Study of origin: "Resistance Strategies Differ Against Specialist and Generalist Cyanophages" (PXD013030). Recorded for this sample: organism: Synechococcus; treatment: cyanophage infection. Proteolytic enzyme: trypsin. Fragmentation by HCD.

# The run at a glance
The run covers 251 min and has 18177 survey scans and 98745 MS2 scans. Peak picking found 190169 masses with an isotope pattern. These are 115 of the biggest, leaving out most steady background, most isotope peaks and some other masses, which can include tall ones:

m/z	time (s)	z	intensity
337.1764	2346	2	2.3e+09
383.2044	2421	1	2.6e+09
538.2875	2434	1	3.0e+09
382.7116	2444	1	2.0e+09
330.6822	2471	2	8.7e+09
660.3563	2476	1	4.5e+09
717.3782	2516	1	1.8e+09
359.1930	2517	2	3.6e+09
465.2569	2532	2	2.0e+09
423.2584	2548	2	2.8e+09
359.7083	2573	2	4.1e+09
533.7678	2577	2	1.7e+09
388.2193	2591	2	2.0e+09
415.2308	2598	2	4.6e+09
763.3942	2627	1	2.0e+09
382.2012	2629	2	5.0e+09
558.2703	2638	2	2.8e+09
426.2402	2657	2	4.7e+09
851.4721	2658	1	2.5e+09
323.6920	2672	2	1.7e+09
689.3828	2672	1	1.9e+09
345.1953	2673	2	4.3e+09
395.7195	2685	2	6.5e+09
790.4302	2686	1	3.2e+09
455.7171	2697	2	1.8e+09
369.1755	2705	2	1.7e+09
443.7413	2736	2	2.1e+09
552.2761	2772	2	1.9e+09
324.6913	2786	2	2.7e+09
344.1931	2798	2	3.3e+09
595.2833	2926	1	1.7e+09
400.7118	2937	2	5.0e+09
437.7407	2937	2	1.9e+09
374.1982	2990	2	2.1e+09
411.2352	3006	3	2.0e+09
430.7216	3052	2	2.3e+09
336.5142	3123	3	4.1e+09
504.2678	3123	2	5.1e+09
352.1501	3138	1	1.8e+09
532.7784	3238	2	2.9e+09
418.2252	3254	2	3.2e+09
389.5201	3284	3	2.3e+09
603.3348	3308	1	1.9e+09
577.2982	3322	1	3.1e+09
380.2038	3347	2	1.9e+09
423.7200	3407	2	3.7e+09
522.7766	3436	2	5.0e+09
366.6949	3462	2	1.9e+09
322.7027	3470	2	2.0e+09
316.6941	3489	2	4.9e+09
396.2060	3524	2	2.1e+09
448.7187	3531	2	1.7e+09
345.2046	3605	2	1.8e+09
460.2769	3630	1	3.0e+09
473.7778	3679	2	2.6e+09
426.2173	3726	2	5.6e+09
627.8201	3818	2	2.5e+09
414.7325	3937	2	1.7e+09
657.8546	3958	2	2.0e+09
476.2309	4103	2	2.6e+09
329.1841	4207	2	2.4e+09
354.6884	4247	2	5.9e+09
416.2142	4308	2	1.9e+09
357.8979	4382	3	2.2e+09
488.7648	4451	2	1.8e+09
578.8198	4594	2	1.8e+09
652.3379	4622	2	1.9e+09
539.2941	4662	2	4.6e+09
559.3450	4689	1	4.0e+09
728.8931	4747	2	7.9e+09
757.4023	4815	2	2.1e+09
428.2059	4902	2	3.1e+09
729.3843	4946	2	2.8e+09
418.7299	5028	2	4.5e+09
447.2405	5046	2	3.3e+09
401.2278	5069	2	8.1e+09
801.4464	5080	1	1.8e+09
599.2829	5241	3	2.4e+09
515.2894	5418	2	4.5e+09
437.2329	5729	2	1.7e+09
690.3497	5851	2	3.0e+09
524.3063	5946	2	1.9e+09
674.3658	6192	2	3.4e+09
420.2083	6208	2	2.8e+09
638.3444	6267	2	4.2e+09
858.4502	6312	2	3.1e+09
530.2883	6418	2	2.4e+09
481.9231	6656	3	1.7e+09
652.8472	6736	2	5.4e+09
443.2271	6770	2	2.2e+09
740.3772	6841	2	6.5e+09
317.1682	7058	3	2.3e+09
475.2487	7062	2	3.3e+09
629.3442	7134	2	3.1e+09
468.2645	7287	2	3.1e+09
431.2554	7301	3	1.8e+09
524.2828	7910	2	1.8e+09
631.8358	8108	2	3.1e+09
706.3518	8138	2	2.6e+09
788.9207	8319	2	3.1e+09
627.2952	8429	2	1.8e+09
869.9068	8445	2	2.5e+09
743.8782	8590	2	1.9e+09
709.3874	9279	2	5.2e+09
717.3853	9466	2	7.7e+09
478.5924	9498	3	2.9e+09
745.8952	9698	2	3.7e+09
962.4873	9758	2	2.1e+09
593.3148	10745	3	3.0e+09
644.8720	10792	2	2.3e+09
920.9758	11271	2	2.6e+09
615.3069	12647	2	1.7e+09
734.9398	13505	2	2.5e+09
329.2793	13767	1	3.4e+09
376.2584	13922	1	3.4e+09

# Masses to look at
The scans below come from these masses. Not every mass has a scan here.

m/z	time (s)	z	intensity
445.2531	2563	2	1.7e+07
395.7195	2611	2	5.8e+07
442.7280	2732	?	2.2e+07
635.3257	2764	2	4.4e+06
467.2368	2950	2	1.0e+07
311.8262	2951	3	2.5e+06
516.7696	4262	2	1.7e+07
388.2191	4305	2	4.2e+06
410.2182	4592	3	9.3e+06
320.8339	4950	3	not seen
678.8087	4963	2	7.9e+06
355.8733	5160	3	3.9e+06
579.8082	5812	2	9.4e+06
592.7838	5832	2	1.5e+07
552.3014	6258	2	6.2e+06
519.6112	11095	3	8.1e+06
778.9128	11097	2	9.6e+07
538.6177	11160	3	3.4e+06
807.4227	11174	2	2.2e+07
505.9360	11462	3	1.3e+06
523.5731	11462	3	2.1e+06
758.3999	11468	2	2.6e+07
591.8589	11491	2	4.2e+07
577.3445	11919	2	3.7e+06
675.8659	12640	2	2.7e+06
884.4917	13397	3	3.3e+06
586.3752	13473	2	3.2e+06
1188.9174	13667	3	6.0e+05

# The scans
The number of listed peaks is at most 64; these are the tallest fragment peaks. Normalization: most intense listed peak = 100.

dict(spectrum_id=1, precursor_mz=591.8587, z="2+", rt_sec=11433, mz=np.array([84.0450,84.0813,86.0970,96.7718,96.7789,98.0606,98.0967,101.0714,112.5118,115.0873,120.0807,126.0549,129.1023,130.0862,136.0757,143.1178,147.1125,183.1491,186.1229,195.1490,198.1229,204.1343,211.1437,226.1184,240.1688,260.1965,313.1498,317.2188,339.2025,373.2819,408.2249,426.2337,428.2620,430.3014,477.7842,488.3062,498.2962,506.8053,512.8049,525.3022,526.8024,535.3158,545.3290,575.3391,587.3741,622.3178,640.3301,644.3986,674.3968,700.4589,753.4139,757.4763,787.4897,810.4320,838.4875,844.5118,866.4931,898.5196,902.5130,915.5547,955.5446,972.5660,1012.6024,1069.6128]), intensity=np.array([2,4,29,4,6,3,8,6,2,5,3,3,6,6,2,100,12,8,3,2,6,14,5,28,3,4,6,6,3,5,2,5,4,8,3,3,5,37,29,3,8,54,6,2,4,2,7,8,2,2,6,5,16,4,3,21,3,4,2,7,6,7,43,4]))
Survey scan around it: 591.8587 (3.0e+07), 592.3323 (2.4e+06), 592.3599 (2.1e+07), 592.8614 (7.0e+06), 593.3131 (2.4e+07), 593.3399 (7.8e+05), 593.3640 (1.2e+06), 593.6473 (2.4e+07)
Suggested sequence: IPQSLVD(cam)LLK
Estimated probability: 0.60
Other possibilities: IPQSLVDLLK(cam) [0.05]; something else [0.35]
Assigned peaks (first sequence): 84.0450 imm Q-NH3, 84.0813 imm K-NH3, 86.0970 imm L/I, 101.0714 imm Q, 129.1023 y1-H2O, 130.0862 y1-NH3, 147.1125 y1, 183.1491 a2, 211.1437 b2, 260.1965 y2, 313.1498 int PQS, 339.2025 b3, 373.2819 y3, 408.2249 b4-H2O, 426.2337 b4, 477.7842 y8-H2O(2+), 525.3022 int PQSLV, 526.8024 y9-NH3(2+), 535.3158 y9(2+), 545.3290 y4, 644.3986 y5, 757.4763 y6, 810.4320 b7, 844.5118 y7, 955.5446 y8-NH3, 972.5660 y8, 1069.6128 y9

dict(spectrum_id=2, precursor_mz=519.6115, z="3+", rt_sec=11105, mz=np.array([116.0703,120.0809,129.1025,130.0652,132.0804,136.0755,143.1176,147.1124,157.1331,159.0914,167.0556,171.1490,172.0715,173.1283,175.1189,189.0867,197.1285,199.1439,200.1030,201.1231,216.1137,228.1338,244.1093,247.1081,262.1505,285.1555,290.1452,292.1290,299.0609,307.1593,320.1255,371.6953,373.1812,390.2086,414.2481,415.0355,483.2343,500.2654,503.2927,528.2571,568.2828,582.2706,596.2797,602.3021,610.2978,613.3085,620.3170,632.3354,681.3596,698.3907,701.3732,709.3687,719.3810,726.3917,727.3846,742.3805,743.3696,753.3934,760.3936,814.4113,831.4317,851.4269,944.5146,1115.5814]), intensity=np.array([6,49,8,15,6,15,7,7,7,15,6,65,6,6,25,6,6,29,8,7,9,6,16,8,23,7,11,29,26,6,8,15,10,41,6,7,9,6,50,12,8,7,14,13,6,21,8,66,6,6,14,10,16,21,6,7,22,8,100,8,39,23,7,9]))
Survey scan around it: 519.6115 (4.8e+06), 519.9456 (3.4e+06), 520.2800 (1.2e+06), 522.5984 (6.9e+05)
Suggested sequence: VVGWGNLAQELQSR
Estimated probability: 0.99
Assigned peaks: 159.0914 imm W, 171.1490 a2, 172.0715 int GN, 175.1189 y1, 199.1439 b2, 200.1030 int AQ, 216.1137 int GW-CO, 228.1338 int NL, 244.1093 int GW, 262.1505 y2, 285.1555 int GNL, 371.6953 y6-H2O(2+), 373.1812 y3-NH3, 390.2086 y3, 503.2927 y4, 596.2797 b6-NH3, 613.3085 b6, 632.3354 y5, 709.3687 b7-NH3, 726.3917 b7, 742.3805 y6-H2O, 743.3696 y6-NH3, 760.3936 y6, 814.4113 y7-NH3, 831.4317 y7, 944.5146 y8, 1115.5814 y10

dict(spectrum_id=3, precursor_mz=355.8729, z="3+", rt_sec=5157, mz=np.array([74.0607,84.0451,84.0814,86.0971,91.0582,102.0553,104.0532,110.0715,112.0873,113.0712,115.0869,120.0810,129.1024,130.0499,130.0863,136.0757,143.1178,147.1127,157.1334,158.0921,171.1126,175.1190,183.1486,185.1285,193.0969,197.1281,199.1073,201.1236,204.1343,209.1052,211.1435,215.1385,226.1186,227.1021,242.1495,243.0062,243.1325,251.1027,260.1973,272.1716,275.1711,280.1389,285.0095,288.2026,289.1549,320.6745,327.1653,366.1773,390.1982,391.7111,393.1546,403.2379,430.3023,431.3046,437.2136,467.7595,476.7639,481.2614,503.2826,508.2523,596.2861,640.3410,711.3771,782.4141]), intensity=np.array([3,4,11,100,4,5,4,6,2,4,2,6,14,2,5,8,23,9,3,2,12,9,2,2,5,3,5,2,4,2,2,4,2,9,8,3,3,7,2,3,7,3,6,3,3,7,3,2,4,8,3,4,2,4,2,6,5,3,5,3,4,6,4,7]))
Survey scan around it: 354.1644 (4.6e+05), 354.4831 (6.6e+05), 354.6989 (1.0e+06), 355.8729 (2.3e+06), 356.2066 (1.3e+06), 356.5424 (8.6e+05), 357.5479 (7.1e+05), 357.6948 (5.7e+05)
Suggested sequence: IGIAAHIDAGK
Estimated probability: 0.99
Assigned peaks: 74.0607 y1(2+), 84.0814 imm K-NH3, 86.0971 imm L/I, 110.0715 imm H, 129.1024 y1-H2O, 130.0863 y1-NH3, 143.1178 a2, 147.1127 y1, 157.1334 int IA-CO, 171.1126 b2, 185.1285 int IA, 204.1343 y2, 209.1052 int AH, 242.1495 int GIA, 275.1711 y3, 280.1389 int AAH, 320.6745 y6(2+), 366.1773 int HID, 390.1982 y4, 391.7111 y8(2+), 437.2136 int AHID, 467.7595 y10-H2O(2+), 476.7639 y10(2+), 503.2826 y5, 640.3410 y6, 711.3771 y7, 782.4141 y8

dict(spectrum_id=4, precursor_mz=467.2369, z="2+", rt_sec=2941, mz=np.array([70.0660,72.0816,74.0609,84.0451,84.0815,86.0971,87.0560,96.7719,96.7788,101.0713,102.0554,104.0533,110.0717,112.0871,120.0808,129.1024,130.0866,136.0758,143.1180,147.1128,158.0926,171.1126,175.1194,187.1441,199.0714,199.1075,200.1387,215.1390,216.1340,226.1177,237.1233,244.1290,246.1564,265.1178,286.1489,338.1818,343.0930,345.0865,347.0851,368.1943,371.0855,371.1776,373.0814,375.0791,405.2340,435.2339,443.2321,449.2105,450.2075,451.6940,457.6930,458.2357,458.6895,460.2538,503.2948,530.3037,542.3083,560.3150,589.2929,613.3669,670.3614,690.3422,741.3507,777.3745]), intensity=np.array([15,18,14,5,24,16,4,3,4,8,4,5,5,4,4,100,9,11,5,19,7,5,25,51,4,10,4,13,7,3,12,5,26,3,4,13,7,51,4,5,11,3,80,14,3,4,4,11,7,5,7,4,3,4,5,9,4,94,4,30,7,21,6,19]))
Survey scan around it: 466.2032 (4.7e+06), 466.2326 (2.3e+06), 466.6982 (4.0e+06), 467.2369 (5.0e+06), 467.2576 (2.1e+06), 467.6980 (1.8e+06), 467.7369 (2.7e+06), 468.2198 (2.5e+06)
Suggested sequence: (cam)-VSTEVDAR
Estimated probability: 0.85
Other possibilities: something else [0.15]
Assigned peaks: 72.0816 imm V, 74.0609 imm T, 84.0451 imm E-H2O, 102.0554 imm E, 112.0871 imm R-NH3, 129.1024 a1, 158.0926 y1-NH3, 175.1194 y1, 216.1340 a2, 226.1177 b2-H2O, 244.1290 b2, 246.1564 y2, 286.1489 y5-H2O(2+), 458.2357 parent-H2O(2+), 460.2538 y4, 589.2929 y5, 690.3422 y6, 777.3745 y7

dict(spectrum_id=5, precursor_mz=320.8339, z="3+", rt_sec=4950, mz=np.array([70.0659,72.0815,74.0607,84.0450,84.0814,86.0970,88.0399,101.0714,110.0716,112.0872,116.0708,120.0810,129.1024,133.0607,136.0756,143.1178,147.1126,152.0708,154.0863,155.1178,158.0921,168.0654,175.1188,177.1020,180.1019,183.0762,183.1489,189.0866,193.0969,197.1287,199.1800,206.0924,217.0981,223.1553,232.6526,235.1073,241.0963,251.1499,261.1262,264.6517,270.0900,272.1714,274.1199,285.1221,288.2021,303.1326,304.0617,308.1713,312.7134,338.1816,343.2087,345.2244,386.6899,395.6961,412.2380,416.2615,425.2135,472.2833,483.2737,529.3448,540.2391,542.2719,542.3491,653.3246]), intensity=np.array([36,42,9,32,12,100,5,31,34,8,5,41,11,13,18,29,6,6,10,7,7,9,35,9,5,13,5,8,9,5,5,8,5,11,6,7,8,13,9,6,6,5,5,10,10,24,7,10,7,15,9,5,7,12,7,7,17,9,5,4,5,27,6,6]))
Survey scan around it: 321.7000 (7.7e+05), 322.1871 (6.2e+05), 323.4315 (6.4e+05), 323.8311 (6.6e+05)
Suggested sequence: GLHLDSYR
Estimated probability: 0.99
Assigned peaks: 86.0970 imm L/I, 88.0399 imm D, 110.0716 imm H, 112.0872 imm R-NH3, 136.0756 imm Y, 143.1178 a2, 158.0921 y1-NH3, 175.1188 y1, 308.1713 b3, 338.1816 y2, 386.6899 y6-H2O(2+), 395.6961 y6(2+), 425.2135 y3, 540.2391 y4, 653.3246 y5

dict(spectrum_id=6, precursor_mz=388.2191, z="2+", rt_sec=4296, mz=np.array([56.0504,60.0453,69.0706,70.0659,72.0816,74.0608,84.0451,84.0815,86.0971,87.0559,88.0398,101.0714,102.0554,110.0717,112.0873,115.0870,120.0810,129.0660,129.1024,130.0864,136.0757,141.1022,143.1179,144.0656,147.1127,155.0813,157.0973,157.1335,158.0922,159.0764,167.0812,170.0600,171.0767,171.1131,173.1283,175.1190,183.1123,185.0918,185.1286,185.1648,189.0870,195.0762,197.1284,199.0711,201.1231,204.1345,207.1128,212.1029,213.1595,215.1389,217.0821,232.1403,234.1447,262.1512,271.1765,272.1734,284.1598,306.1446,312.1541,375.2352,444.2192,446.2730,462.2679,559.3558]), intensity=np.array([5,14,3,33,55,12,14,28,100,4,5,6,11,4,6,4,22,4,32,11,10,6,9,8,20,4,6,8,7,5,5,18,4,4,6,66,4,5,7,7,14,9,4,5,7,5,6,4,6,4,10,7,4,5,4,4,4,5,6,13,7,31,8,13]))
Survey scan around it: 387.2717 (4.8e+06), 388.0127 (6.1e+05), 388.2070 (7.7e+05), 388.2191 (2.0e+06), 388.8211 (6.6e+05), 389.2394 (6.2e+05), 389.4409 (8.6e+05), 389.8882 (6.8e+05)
Suggested sequence: SELASLR
Estimated probability: 0.90
Assigned peaks: 60.0453 a1, 84.0451 imm E-H2O, 86.0971 imm L/I, 102.0554 imm E, 112.0873 imm R-NH3, 158.0922 y1-NH3, 175.1190 y1, 189.0870 a2, 199.0711 b2-H2O, 217.0821 b2, 271.1765 y2-NH3, 312.1541 b3-H2O, 375.2352 y3, 446.2730 y4, 559.3558 y5

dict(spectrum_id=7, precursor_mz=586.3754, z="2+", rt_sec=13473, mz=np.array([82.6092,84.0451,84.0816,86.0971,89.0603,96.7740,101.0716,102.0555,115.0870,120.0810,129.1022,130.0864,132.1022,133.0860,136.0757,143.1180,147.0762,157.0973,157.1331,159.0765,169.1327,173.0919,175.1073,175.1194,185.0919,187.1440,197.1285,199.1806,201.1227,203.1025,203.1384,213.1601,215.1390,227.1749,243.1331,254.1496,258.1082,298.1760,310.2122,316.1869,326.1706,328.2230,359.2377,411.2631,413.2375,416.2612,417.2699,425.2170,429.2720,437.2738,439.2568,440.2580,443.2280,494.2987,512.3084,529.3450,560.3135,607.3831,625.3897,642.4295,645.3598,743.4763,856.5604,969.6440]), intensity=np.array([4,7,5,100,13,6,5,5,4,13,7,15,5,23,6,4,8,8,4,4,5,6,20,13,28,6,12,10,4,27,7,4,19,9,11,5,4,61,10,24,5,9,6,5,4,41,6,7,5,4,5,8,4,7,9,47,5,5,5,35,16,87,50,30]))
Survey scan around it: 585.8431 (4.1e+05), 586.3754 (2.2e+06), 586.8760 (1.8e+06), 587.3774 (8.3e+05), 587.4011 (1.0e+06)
Suggested sequence: TTLLTLIGALR
Estimated probability: 0.99
Assigned peaks: 86.0971 imm L/I, 175.1073 a2, 175.1194 y1, 185.0919 b2-H2O, 187.1440 int TL-CO, 197.1285 int TL-H2O, 199.1806 int LL-CO, 203.1025 b2, 215.1390 int TL, 227.1749 int LL, 298.1760 b3-H2O, 310.2122 int TLL-H2O, 316.1869 b3, 328.2230 int TLL, 359.2377 y3, 411.2631 b4-H2O, 416.2612 y4, 429.2720 b4, 512.3084 b5-H2O, 529.3450 y5, 625.3897 b6-H2O, 642.4295 y6, 743.4763 y7, 856.5604 y8, 969.6440 y9

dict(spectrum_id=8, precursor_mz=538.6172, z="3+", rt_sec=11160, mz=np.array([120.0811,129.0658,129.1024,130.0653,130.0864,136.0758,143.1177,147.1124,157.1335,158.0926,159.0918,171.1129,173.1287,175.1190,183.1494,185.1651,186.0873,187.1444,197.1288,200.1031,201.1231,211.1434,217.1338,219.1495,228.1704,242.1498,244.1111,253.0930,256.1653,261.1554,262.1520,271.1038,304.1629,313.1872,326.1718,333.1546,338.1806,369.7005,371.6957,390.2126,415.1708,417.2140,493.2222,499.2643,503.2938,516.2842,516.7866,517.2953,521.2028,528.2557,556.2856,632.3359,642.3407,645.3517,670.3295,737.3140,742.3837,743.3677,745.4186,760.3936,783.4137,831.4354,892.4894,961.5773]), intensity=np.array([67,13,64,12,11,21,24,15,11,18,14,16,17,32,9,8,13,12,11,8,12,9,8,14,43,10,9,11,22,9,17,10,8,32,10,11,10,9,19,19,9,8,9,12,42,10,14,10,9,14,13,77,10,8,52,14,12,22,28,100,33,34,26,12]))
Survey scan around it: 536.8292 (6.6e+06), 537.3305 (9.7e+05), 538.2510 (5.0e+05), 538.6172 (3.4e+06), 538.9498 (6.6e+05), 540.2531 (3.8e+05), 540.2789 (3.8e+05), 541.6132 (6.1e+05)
Relative to scan 2, the neutral mass is about 57.02 Da heavier. Recurring here: that scan's y1, y2, y3, y4, y5, y6 and y7. Shifted by that mass: that scan's b2 to 256.1653, b6 to 670.3295, b7 to 783.4137.
Suggested sequence: (cam)-VVGWGNLAQELQSR
Estimated probability: 0.75
Other possibilities: something else [0.25]
Assigned peaks: 129.1024 a1, 158.0926 y1-NH3, 159.0918 imm W, 175.1190 y1, 200.1031 int AQ, 228.1704 a2, 242.1498 int LQ, 256.1653 b2, 262.1520 y2, 313.1872 b3, 371.6957 y6-H2O(2+), 390.2126 y3, 415.1708 int GWGN, 499.2643 b4, 503.2938 y4, 556.2856 b5, 632.3359 y5, 670.3295 b6, 742.3837 y6-H2O, 743.3677 y6-NH3, 760.3936 y6, 783.4137 b7, 831.4354 y7

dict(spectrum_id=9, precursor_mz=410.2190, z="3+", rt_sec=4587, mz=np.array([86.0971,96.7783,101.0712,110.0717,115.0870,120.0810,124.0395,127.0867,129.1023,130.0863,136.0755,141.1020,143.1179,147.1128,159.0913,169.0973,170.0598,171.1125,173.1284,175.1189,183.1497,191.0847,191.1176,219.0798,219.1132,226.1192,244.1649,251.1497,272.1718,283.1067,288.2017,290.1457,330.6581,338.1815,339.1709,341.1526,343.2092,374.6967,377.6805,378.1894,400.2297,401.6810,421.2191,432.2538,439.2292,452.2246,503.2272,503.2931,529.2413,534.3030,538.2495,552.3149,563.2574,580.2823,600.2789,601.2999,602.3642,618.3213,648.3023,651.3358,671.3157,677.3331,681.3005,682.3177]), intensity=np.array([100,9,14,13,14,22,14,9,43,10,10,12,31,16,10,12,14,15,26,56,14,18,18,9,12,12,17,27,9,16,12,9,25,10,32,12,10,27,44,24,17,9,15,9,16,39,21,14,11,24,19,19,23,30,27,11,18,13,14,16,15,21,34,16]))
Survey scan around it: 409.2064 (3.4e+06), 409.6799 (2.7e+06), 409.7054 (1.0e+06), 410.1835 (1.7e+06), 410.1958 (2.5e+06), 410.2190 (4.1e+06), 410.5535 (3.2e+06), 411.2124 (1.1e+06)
Suggested sequence: LHTSLPQNYR
Estimated probability: 0.99
Assigned peaks: 86.0971 imm L/I, 101.0712 imm Q, 110.0717 imm H, 136.0755 imm Y, 175.1189 y1, 251.1497 b2, 330.6581 y5-NH3(2+), 338.1815 y2, 339.1709 y5(2+), 421.2191 b4-H2O, 439.2292 b4, 452.2246 y3, 503.2272 int PQNY, 534.3030 b5-H2O, 552.3149 b5, 563.2574 y4-NH3, 580.2823 y4, 677.3331 y5

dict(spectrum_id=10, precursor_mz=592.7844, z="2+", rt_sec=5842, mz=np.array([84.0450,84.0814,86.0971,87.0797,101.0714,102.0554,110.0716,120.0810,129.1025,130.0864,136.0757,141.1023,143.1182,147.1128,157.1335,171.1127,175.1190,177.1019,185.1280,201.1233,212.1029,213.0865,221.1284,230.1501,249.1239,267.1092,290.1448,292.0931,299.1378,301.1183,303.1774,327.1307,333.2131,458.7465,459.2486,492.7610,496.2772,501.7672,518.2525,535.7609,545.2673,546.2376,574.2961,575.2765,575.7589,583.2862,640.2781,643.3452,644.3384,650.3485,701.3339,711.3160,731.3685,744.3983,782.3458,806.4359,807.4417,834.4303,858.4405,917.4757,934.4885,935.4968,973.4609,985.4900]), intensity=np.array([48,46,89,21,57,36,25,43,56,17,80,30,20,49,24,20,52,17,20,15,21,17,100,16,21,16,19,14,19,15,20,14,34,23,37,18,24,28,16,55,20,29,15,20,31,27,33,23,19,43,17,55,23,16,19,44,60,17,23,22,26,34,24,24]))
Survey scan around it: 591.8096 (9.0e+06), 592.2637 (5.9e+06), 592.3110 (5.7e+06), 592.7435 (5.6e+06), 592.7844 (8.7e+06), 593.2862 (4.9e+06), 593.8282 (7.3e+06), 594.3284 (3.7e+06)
Suggested sequence: NPDNTFYSVK
Estimated probability: 0.99
Assigned peaks: 84.0814 imm K-NH3, 120.0810 imm F, 129.1025 y1-H2O, 130.0864 y1-NH3, 136.0757 imm Y, 147.1128 y1, 212.1029 b2, 299.1378 a3, 327.1307 b3, 333.2131 y3, 496.2772 y4, 535.7609 y9(2+), 643.3452 y5, 744.3983 y6, 858.4405 y7, 973.4609 y8

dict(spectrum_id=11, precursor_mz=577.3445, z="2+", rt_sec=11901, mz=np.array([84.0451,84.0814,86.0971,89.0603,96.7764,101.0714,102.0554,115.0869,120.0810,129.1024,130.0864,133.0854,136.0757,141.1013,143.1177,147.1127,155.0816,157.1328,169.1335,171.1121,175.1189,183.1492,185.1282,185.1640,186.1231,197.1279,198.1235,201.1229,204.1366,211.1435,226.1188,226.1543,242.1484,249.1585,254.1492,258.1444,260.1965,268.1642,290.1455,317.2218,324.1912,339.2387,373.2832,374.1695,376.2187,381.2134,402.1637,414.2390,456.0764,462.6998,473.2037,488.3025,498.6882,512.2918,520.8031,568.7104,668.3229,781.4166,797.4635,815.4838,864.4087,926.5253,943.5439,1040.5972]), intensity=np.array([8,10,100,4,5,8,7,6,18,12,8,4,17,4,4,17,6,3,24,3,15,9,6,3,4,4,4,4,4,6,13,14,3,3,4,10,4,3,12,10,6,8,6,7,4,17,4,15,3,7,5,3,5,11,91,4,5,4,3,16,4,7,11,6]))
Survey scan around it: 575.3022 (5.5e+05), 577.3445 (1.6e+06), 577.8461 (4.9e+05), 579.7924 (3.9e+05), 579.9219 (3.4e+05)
Suggested sequence: IPQS(fo)LVDLLK
Estimated probability: 0.85
Other possibilities: something else [0.15]
Assigned peaks: 84.0451 imm Q-NH3, 84.0814 imm K-NH3, 86.0971 imm L/I, 101.0714 imm Q, 129.1024 y1-H2O, 130.0864 y1-NH3, 147.1127 y1, 183.1492 a2, 198.1235 int PQ-CO, 211.1435 b2, 226.1188 int PQ, 260.1965 y2, 373.2832 y3, 488.3025 y4, 512.2918 y9-NH3(2+), 520.8031 y9(2+), 668.3229 int PQS(fo)LVD, 781.4166 b7, 815.4838 y7, 926.5253 y8-NH3, 943.5439 y8, 1040.5972 y9

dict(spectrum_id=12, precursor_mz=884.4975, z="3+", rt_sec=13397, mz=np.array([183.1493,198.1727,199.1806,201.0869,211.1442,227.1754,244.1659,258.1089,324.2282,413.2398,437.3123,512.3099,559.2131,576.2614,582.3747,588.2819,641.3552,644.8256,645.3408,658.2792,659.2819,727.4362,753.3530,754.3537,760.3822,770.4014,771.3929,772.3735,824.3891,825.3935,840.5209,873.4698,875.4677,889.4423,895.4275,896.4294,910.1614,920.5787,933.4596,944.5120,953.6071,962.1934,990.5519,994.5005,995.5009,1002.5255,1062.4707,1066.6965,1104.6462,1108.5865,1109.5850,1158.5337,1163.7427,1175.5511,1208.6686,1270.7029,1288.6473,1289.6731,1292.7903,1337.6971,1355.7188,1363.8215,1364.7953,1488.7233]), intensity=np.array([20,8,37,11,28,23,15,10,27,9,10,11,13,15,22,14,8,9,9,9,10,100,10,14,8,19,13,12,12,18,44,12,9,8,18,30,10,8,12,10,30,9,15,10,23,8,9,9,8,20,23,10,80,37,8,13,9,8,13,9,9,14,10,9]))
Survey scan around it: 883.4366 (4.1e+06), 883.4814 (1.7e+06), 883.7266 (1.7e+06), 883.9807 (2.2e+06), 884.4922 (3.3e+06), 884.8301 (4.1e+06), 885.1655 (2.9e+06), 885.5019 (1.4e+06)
Suggested sequence: LIADVEEYNQLAEPLIIPVSSLPK
Estimated probability: 0.90
Assigned peaks: 183.1493 int PL-CO, 199.1806 a2, 201.0869 int AE, 211.1442 int PL, 227.1754 b2, 244.1659 y2, 324.2282 int PLI, 413.2398 b4, 437.3123 int PLII, 512.3099 b5, 582.3747 y11(2+), 641.3552 b6, 727.4362 y7, 770.4014 b7, 840.5209 y8, 933.4596 b8, 953.6071 y9, 1066.6965 y10, 1158.5337 b10-NH3, 1163.7427 y11, 1175.5511 b10, 1288.6473 b11, 1292.7903 y12, 1363.8215 y13, 1488.7233 b13
Apparently also in the isolation window: DWQEVLVAASDGTFAR (2+), giving 559.2131 b4, 753.3530 y7, 824.3891 y8, 895.4275 y9, 994.5005 y10

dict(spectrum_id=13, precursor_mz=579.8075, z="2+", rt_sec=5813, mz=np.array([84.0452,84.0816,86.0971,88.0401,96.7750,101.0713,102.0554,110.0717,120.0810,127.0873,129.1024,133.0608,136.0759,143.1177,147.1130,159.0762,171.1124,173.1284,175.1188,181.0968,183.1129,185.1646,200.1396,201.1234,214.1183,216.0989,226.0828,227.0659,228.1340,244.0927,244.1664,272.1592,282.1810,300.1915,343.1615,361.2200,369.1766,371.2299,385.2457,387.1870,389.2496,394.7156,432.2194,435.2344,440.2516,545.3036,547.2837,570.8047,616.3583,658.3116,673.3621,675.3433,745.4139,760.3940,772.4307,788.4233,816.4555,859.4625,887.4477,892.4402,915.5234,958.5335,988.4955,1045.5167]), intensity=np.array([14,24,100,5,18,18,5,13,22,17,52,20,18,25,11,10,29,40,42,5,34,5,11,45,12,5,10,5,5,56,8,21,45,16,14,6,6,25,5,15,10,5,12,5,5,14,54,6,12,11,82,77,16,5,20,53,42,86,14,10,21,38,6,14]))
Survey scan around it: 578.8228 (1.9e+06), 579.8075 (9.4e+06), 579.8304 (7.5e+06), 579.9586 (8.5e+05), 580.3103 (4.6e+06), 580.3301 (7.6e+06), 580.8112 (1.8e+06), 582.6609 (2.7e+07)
Suggested sequence: LGTDVGALQER
Estimated probability: 0.99
Assigned peaks: 84.0452 imm E-H2O, 86.0971 imm L/I, 88.0401 imm D, 101.0713 imm Q, 102.0554 imm E, 143.1177 a2, 171.1124 b2, 175.1188 y1, 228.1340 int VGA, 244.1664 a3, 272.1592 b3, 343.1615 int DVGA, 369.1766 b4-H2O, 387.1870 b4, 432.2194 y3, 545.3036 y4, 570.8047 parent-H2O(2+), 673.3621 y6, 772.4307 y7, 988.4955 y9, 1045.5167 y10

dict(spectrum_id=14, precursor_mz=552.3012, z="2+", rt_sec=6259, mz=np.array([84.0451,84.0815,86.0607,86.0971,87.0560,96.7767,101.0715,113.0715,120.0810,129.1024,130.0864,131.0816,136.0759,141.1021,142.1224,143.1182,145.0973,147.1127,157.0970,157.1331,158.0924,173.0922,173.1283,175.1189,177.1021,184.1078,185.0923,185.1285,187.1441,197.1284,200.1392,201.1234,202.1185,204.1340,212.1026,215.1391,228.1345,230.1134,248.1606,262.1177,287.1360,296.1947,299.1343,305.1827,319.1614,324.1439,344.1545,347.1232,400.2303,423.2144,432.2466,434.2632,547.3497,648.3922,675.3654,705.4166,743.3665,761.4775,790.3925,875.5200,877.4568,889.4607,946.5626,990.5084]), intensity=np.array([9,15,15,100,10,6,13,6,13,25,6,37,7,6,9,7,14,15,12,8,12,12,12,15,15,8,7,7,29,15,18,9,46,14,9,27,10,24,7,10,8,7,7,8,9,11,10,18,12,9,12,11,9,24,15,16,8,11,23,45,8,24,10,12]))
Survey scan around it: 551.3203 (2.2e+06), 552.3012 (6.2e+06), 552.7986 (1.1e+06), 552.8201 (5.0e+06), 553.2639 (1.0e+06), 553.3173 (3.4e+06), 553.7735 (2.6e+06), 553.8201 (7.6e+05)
Suggested sequence: ITVDSGVLD(cam)K
Estimated probability: 0.75
Other possibilities: something else [0.25]
Assigned peaks: 84.0815 imm K-NH3, 86.0971 imm L/I, 129.1024 y1-H2O, 130.0864 y1-NH3, 147.1127 y1, 187.1441 a2, 197.1284 b2-H2O, 215.1391 b2, 296.1947 b3-H2O, 319.1614 y2, 432.2466 y3, 675.3654 y6, 790.3925 y7, 889.4607 y8, 990.5084 y9

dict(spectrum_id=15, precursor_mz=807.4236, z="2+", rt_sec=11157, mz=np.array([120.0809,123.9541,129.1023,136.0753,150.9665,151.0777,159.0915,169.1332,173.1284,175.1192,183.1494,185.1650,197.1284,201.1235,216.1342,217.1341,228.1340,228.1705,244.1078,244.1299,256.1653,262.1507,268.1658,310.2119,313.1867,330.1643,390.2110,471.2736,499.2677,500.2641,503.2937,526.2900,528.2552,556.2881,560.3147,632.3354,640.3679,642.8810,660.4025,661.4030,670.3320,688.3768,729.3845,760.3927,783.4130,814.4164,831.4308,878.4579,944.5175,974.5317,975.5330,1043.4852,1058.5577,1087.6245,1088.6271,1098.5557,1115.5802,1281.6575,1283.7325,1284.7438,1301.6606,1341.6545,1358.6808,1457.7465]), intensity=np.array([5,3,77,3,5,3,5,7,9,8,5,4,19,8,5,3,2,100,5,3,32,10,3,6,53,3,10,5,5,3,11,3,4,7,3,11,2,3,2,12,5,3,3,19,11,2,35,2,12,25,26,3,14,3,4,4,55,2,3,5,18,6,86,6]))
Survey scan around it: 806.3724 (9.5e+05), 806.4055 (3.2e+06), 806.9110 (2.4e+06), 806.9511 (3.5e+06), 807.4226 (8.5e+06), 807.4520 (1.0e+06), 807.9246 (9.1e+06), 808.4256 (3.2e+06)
Relative to scan 2, this peptide measures about 57.02 Da heavier. The peaks in common include that scan's y2, y3, y4, y5, y6, y7, y8 and y10. Moved by the same mass: scan 2's b2 to 256.1653, b6 to 670.3320, b7 to 783.4130.
Suggested sequence: (cam)-VVGWGNLAQELQSR
Estimated probability: 0.85
Other possibilities: something else [0.15]
Assigned peaks: 129.1023 a1, 159.0915 imm W, 175.1192 y1, 228.1340 int NL, 228.1705 a2, 244.1078 int GW, 256.1653 b2, 262.1507 y2, 313.1867 b3, 390.2110 y3, 471.2736 a4, 499.2677 b4, 503.2937 y4, 556.2881 b5, 632.3354 y5, 670.3320 b6, 729.3845 y13(2+), 760.3927 y6, 783.4130 b7, 831.4308 y7, 944.5175 y8, 1058.5577 y9, 1098.5557 y10-NH3, 1115.5802 y10, 1301.6606 y11, 1341.6545 y12-NH3, 1358.6808 y12, 1457.7465 y13

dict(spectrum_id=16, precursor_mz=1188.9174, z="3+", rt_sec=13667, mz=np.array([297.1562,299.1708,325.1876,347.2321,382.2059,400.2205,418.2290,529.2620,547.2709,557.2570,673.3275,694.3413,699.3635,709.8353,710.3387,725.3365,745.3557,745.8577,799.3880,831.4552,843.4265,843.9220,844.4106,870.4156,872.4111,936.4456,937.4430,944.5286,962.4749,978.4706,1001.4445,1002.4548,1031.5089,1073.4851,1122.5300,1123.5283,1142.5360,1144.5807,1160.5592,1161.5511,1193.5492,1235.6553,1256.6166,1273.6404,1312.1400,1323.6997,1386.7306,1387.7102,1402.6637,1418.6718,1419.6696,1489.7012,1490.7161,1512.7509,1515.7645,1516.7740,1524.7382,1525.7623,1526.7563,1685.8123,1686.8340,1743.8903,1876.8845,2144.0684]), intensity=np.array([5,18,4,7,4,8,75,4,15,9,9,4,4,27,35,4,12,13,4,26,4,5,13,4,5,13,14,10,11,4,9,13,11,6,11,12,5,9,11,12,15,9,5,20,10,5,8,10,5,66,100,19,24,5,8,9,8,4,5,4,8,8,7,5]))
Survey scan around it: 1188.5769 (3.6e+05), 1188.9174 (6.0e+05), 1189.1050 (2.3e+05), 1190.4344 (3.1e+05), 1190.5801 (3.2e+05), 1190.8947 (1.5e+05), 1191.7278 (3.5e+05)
Suggested sequence: unidentified

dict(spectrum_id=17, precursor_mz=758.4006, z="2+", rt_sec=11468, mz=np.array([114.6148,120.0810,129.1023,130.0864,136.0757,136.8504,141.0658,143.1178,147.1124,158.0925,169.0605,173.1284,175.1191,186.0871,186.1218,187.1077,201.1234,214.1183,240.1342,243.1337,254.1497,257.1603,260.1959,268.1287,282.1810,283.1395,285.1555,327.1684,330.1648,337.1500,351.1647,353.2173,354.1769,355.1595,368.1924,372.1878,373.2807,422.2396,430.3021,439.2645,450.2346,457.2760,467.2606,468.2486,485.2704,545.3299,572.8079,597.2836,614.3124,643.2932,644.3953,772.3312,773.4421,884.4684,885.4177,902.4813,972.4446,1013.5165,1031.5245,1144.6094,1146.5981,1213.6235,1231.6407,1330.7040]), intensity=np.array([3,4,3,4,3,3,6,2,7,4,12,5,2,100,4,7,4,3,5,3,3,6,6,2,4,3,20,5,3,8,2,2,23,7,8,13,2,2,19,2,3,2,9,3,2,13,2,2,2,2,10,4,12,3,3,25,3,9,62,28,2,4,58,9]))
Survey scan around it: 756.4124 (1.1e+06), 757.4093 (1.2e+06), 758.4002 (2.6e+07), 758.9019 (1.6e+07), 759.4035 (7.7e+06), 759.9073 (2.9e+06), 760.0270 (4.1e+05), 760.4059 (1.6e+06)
Suggested sequence: ANVSIEEEVDGLIK
Estimated probability: 0.99
Assigned peaks: 129.1023 y1-H2O, 130.0864 y1-NH3, 147.1124 y1, 158.0925 a2, 169.0605 b2-NH3, 173.1284 int SI-CO, 186.0871 b2, 186.1218 int NV-CO, 187.1077 int VS, 201.1234 int SI, 214.1183 int NV, 243.1337 int IE, 257.1603 a3, 260.1959 y2, 268.1287 b3-NH3, 285.1555 b3, 330.1648 int SIE, 354.1769 b4-H2O, 355.1595 b4-NH3, 372.1878 b4, 373.2807 y3, 430.3021 y4, 457.2760 a5, 467.2606 b5-H2O, 468.2486 b5-NH3, 485.2704 b5, 545.3299 y5, 572.8079 y10(2+), 597.2836 b6-NH3, 614.3124 b6, 644.3953 y6, 773.4421 y7, 884.4684 y8-H2O, 902.4813 y8, 1013.5165 y9-H2O, 1031.5245 y9, 1144.6094 y10, 1213.6235 y11-H2O, 1231.6407 y11, 1330.7040 y12

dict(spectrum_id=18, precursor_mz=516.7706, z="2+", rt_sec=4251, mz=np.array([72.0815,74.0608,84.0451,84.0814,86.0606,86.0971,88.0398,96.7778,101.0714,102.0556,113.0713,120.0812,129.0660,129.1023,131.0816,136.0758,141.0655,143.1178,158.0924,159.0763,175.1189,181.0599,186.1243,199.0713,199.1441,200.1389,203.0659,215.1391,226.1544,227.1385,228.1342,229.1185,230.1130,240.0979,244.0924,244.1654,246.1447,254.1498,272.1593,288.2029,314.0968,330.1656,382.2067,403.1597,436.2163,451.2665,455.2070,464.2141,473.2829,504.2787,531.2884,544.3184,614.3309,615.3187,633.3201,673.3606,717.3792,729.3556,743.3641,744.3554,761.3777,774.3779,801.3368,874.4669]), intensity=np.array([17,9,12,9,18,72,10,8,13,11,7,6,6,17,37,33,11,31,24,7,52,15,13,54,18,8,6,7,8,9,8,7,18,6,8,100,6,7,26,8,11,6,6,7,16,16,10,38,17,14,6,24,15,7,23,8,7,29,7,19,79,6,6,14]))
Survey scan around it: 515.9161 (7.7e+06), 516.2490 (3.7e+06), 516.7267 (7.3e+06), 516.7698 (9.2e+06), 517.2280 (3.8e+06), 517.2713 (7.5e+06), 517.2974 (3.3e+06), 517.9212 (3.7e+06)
Suggested sequence: (cam)-TLQETIDR
Estimated probability: 0.75
Other possibilities: something else [0.25]
Assigned peaks: 74.0608 imm T, 84.0451 imm E-H2O, 86.0971 imm L/I, 88.0398 imm D, 101.0714 imm Q, 102.0556 imm E, 131.0816 a1, 158.0924 y1-NH3, 159.0763 b1, 175.1189 y1, 215.1391 int TI, 229.1185 int ID, 244.1654 a2, 254.1498 b2-H2O, 272.1593 b2, 330.1656 int TID, 382.2067 b3-H2O, 504.2787 y4, 633.3201 y5, 743.3641 y6-H2O, 744.3554 y6-NH3, 761.3777 y6, 874.4669 y7

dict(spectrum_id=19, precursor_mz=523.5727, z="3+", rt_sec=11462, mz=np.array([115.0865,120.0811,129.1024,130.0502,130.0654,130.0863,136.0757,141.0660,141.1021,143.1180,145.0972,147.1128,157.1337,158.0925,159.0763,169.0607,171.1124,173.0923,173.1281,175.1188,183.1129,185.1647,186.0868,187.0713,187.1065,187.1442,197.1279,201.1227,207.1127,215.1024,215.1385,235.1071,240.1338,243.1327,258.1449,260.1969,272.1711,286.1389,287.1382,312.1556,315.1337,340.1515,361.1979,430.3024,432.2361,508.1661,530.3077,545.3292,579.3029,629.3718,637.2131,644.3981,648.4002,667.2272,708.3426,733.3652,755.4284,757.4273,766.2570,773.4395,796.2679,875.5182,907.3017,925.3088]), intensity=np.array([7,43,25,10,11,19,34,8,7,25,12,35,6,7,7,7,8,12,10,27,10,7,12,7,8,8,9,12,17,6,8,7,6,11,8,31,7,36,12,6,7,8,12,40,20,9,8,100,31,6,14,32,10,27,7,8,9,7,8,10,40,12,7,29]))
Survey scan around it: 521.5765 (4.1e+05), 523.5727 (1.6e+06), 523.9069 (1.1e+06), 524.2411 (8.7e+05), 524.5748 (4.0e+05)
Against scan 17, this peptide measures about 52.91 Da heavier. The peaks in common include that scan's b2, y1, y2, y4, y5, y6 and y7. Shifted by that mass: scan 17's b6 to 667.2272.
Suggested sequence: ANVSIEEEVDGLIK + an iron(III) ion in place of three protons (+52.911 Da) (site open)
Estimated probability: 0.90
Assigned peaks: 129.1024 y1-H2O, 130.0863 y1-NH3, 143.1180 int GL-CO, 147.1128 y1, 158.0925 a2, 169.0607 b2-NH3, 171.1124 int GL, 173.1281 int SI-CO, 183.1129 int SI-H2O, 186.0868 b2, 187.1065 int VS, 187.1442 y3(2+), 201.1227 int SI, 215.1024 int VD, 260.1969 y2, 286.1389 int DGL, 430.3024 y4, 545.3292 y5, 644.3981 y6, 667.2272 b6, 755.4284 y7-H2O, 773.4395 y7, 796.2679 b7, 907.3017 b8-H2O, 925.3088 b8

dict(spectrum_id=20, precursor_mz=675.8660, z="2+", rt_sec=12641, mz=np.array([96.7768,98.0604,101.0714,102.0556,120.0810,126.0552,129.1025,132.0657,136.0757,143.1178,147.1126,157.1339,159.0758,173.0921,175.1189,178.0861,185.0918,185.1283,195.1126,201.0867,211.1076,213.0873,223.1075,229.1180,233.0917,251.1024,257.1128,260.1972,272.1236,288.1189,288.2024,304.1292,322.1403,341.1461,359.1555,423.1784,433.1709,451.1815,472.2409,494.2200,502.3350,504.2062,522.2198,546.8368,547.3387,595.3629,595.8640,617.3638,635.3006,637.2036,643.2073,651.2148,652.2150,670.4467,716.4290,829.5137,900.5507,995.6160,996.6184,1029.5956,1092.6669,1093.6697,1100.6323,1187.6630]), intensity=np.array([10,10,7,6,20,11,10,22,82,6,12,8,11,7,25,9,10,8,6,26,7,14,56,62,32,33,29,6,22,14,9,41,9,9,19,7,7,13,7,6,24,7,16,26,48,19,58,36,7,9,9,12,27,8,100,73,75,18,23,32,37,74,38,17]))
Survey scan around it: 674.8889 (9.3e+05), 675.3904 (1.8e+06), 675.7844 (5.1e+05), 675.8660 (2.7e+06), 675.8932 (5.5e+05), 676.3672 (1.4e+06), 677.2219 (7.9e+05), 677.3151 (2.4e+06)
Suggested sequence: YSAEAIVDTILR
Estimated probability: 0.99
Assigned peaks: 102.0556 imm E, 136.0757 imm Y, 157.1339 int AI-CO, 159.0758 int SA, 173.0921 int AE-CO, 175.1189 y1, 185.1283 int AI, 201.0867 int AE, 223.1075 a2, 233.0917 b2-H2O, 251.1024 b2, 272.1236 int AEA, 288.1189 int SAE, 288.2024 y2, 304.1292 b3-H2O, 322.1403 b3, 359.1555 int SAEA, 433.1709 b4-H2O, 451.1815 b4, 502.3350 y4, 504.2062 b5-H2O, 522.2198 b5, 617.3638 y5, 635.3006 b6, 716.4290 y6, 829.5137 y7, 900.5507 y8, 1029.5956 y9, 1100.6323 y10, 1187.6630 y11

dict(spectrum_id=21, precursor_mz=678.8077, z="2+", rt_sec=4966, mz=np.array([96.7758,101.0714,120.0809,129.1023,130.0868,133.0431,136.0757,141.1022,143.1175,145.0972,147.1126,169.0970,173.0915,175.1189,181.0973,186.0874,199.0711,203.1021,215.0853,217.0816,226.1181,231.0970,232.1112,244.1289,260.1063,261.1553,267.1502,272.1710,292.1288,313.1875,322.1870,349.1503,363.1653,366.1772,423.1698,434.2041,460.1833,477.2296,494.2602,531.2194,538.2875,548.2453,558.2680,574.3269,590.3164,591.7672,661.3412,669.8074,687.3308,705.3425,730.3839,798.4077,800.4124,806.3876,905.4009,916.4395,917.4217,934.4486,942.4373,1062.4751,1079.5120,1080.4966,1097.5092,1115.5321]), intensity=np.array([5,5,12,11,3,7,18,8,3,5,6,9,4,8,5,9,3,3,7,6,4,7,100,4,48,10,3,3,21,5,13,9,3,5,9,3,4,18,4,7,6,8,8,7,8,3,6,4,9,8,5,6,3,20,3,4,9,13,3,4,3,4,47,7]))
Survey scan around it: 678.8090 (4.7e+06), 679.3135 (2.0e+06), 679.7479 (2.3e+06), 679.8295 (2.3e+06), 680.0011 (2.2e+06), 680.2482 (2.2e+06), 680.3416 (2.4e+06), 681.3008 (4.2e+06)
Suggested sequence: C(cam)VYQTDISENK
Estimated probability: 0.99
Assigned peaks: 101.0714 imm Q, 129.1023 y1-H2O, 130.0868 y1-NH3, 133.0431 a1, 136.0757 imm Y, 147.1126 y1, 199.0711 int TD-H2O, 217.0816 int TD, 232.1112 a2, 244.1289 y2-NH3, 260.1063 b2, 261.1553 y2, 292.1288 int YQ, 423.1698 b3, 477.2296 y4, 590.3164 y5, 669.8074 parent-H2O(2+), 687.3308 y6-H2O, 705.3425 y6, 806.3876 y7, 916.4395 y8-H2O, 917.4217 y8-NH3, 934.4486 y8, 1097.5092 y9

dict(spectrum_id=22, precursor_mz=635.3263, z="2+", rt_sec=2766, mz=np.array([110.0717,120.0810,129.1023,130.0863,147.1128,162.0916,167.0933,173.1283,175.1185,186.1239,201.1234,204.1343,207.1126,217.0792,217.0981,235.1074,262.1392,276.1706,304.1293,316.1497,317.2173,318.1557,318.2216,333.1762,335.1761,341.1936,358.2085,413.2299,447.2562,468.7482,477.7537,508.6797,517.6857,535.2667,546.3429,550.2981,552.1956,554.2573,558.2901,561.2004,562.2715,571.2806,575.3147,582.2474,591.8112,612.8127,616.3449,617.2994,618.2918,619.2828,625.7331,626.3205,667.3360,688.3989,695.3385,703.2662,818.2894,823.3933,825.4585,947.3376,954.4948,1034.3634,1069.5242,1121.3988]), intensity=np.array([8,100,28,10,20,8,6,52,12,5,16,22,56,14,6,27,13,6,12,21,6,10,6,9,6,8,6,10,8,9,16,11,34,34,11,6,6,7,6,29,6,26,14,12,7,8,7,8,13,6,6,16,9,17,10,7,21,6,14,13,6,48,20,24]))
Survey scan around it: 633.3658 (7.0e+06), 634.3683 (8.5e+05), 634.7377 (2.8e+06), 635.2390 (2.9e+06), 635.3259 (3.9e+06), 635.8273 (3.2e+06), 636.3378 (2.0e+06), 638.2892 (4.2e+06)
Suggested sequence: SIDEHIQK(cam)DK
Estimated probability: 0.70
Other possibilities: something else [0.30]
Assigned peaks: 110.0717 imm H, 129.1023 y1-H2O, 130.0863 y1-NH3, 147.1128 y1, 173.1283 a2, 201.1234 b2, 262.1392 y2, 316.1497 b3, 413.2299 y6(2+), 447.2562 y3, 468.7482 y7-H2O(2+), 477.7537 y7(2+), 535.2667 y8(2+), 554.2573 a5, 558.2901 y4-NH3, 562.2715 b9(2+), 575.3147 y4, 582.2474 b5, 591.8112 y9(2+), 626.3205 parent-H2O(2+), 667.3360 a6, 688.3989 y5, 695.3385 b6, 823.3933 b7, 825.4585 y6, 954.4948 y7, 1069.5242 y8

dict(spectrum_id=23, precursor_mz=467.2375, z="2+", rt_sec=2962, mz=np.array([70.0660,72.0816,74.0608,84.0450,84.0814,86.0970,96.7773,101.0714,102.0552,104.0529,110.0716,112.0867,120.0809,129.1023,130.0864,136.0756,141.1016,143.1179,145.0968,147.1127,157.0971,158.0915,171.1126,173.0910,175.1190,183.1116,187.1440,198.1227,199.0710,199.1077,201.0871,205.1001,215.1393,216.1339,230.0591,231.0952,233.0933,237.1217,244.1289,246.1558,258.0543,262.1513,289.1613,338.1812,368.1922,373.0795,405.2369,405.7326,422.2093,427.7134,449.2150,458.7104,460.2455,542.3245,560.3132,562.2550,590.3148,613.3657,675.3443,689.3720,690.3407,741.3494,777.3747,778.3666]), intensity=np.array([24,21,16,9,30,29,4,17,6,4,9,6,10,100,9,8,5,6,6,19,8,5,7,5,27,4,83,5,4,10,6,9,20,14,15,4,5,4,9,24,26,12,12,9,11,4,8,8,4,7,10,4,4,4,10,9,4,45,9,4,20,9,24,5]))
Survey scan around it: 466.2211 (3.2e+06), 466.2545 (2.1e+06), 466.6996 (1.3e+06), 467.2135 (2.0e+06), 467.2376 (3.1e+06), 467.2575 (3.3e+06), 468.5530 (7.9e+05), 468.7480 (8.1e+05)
Same precursor as scan 4 and at about the same time. Recurring here: that scan's b2, y1, y2, y6 and y7.
Suggested sequence: (cam)-VSTEVDAR
Estimated probability: 0.85
Other possibilities: something else [0.15]
Assigned peaks: 72.0816 imm V, 74.0608 imm T, 84.0450 imm E-H2O, 102.0552 imm E, 112.0867 imm R-NH3, 129.1023 a1, 157.0971 b1, 158.0915 y1-NH3, 175.1190 y1, 216.1339 a2, 244.1289 b2, 246.1558 y2, 690.3407 y6, 777.3747 y7

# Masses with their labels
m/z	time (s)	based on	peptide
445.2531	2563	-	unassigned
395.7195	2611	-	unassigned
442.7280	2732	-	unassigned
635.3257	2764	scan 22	SIDEHIQK(cam)DK (uncertain)
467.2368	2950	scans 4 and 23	(cam)-VSTEVDAR
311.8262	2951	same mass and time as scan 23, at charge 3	(cam)-VSTEVDAR
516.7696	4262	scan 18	(cam)-TLQETIDR (uncertain)
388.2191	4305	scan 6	SELASLR
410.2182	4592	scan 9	LHTSLPQNYR
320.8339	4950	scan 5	GLHLDSYR
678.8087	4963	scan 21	C(cam)VYQTDISENK
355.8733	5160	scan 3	IGIAAHIDAGK
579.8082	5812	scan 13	LGTDVGALQER
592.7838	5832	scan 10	NPDNTFYSVK
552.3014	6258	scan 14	ITVDSGVLD(cam)K (uncertain)
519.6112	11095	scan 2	VVGWGNLAQELQSR
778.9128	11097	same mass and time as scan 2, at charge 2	VVGWGNLAQELQSR
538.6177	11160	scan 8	(cam)-VVGWGNLAQELQSR (uncertain)
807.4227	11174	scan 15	(cam)-VVGWGNLAQELQSR
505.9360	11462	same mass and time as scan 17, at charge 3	ANVSIEEEVDGLIK
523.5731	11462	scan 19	ANVSIEEEVDGLIK + an iron(III) ion in place of three protons (+52.911 Da) (site open)
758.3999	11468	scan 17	ANVSIEEEVDGLIK
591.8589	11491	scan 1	IPQSLVD(cam)LLK (uncertain)
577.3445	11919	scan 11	IPQS(fo)LVDLLK
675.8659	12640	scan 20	YSAEAIVDTILR
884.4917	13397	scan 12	LIADVEEYNQLAEPLIIPVSSLPK
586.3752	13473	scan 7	TTLLTLIGALR
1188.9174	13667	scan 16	unassigned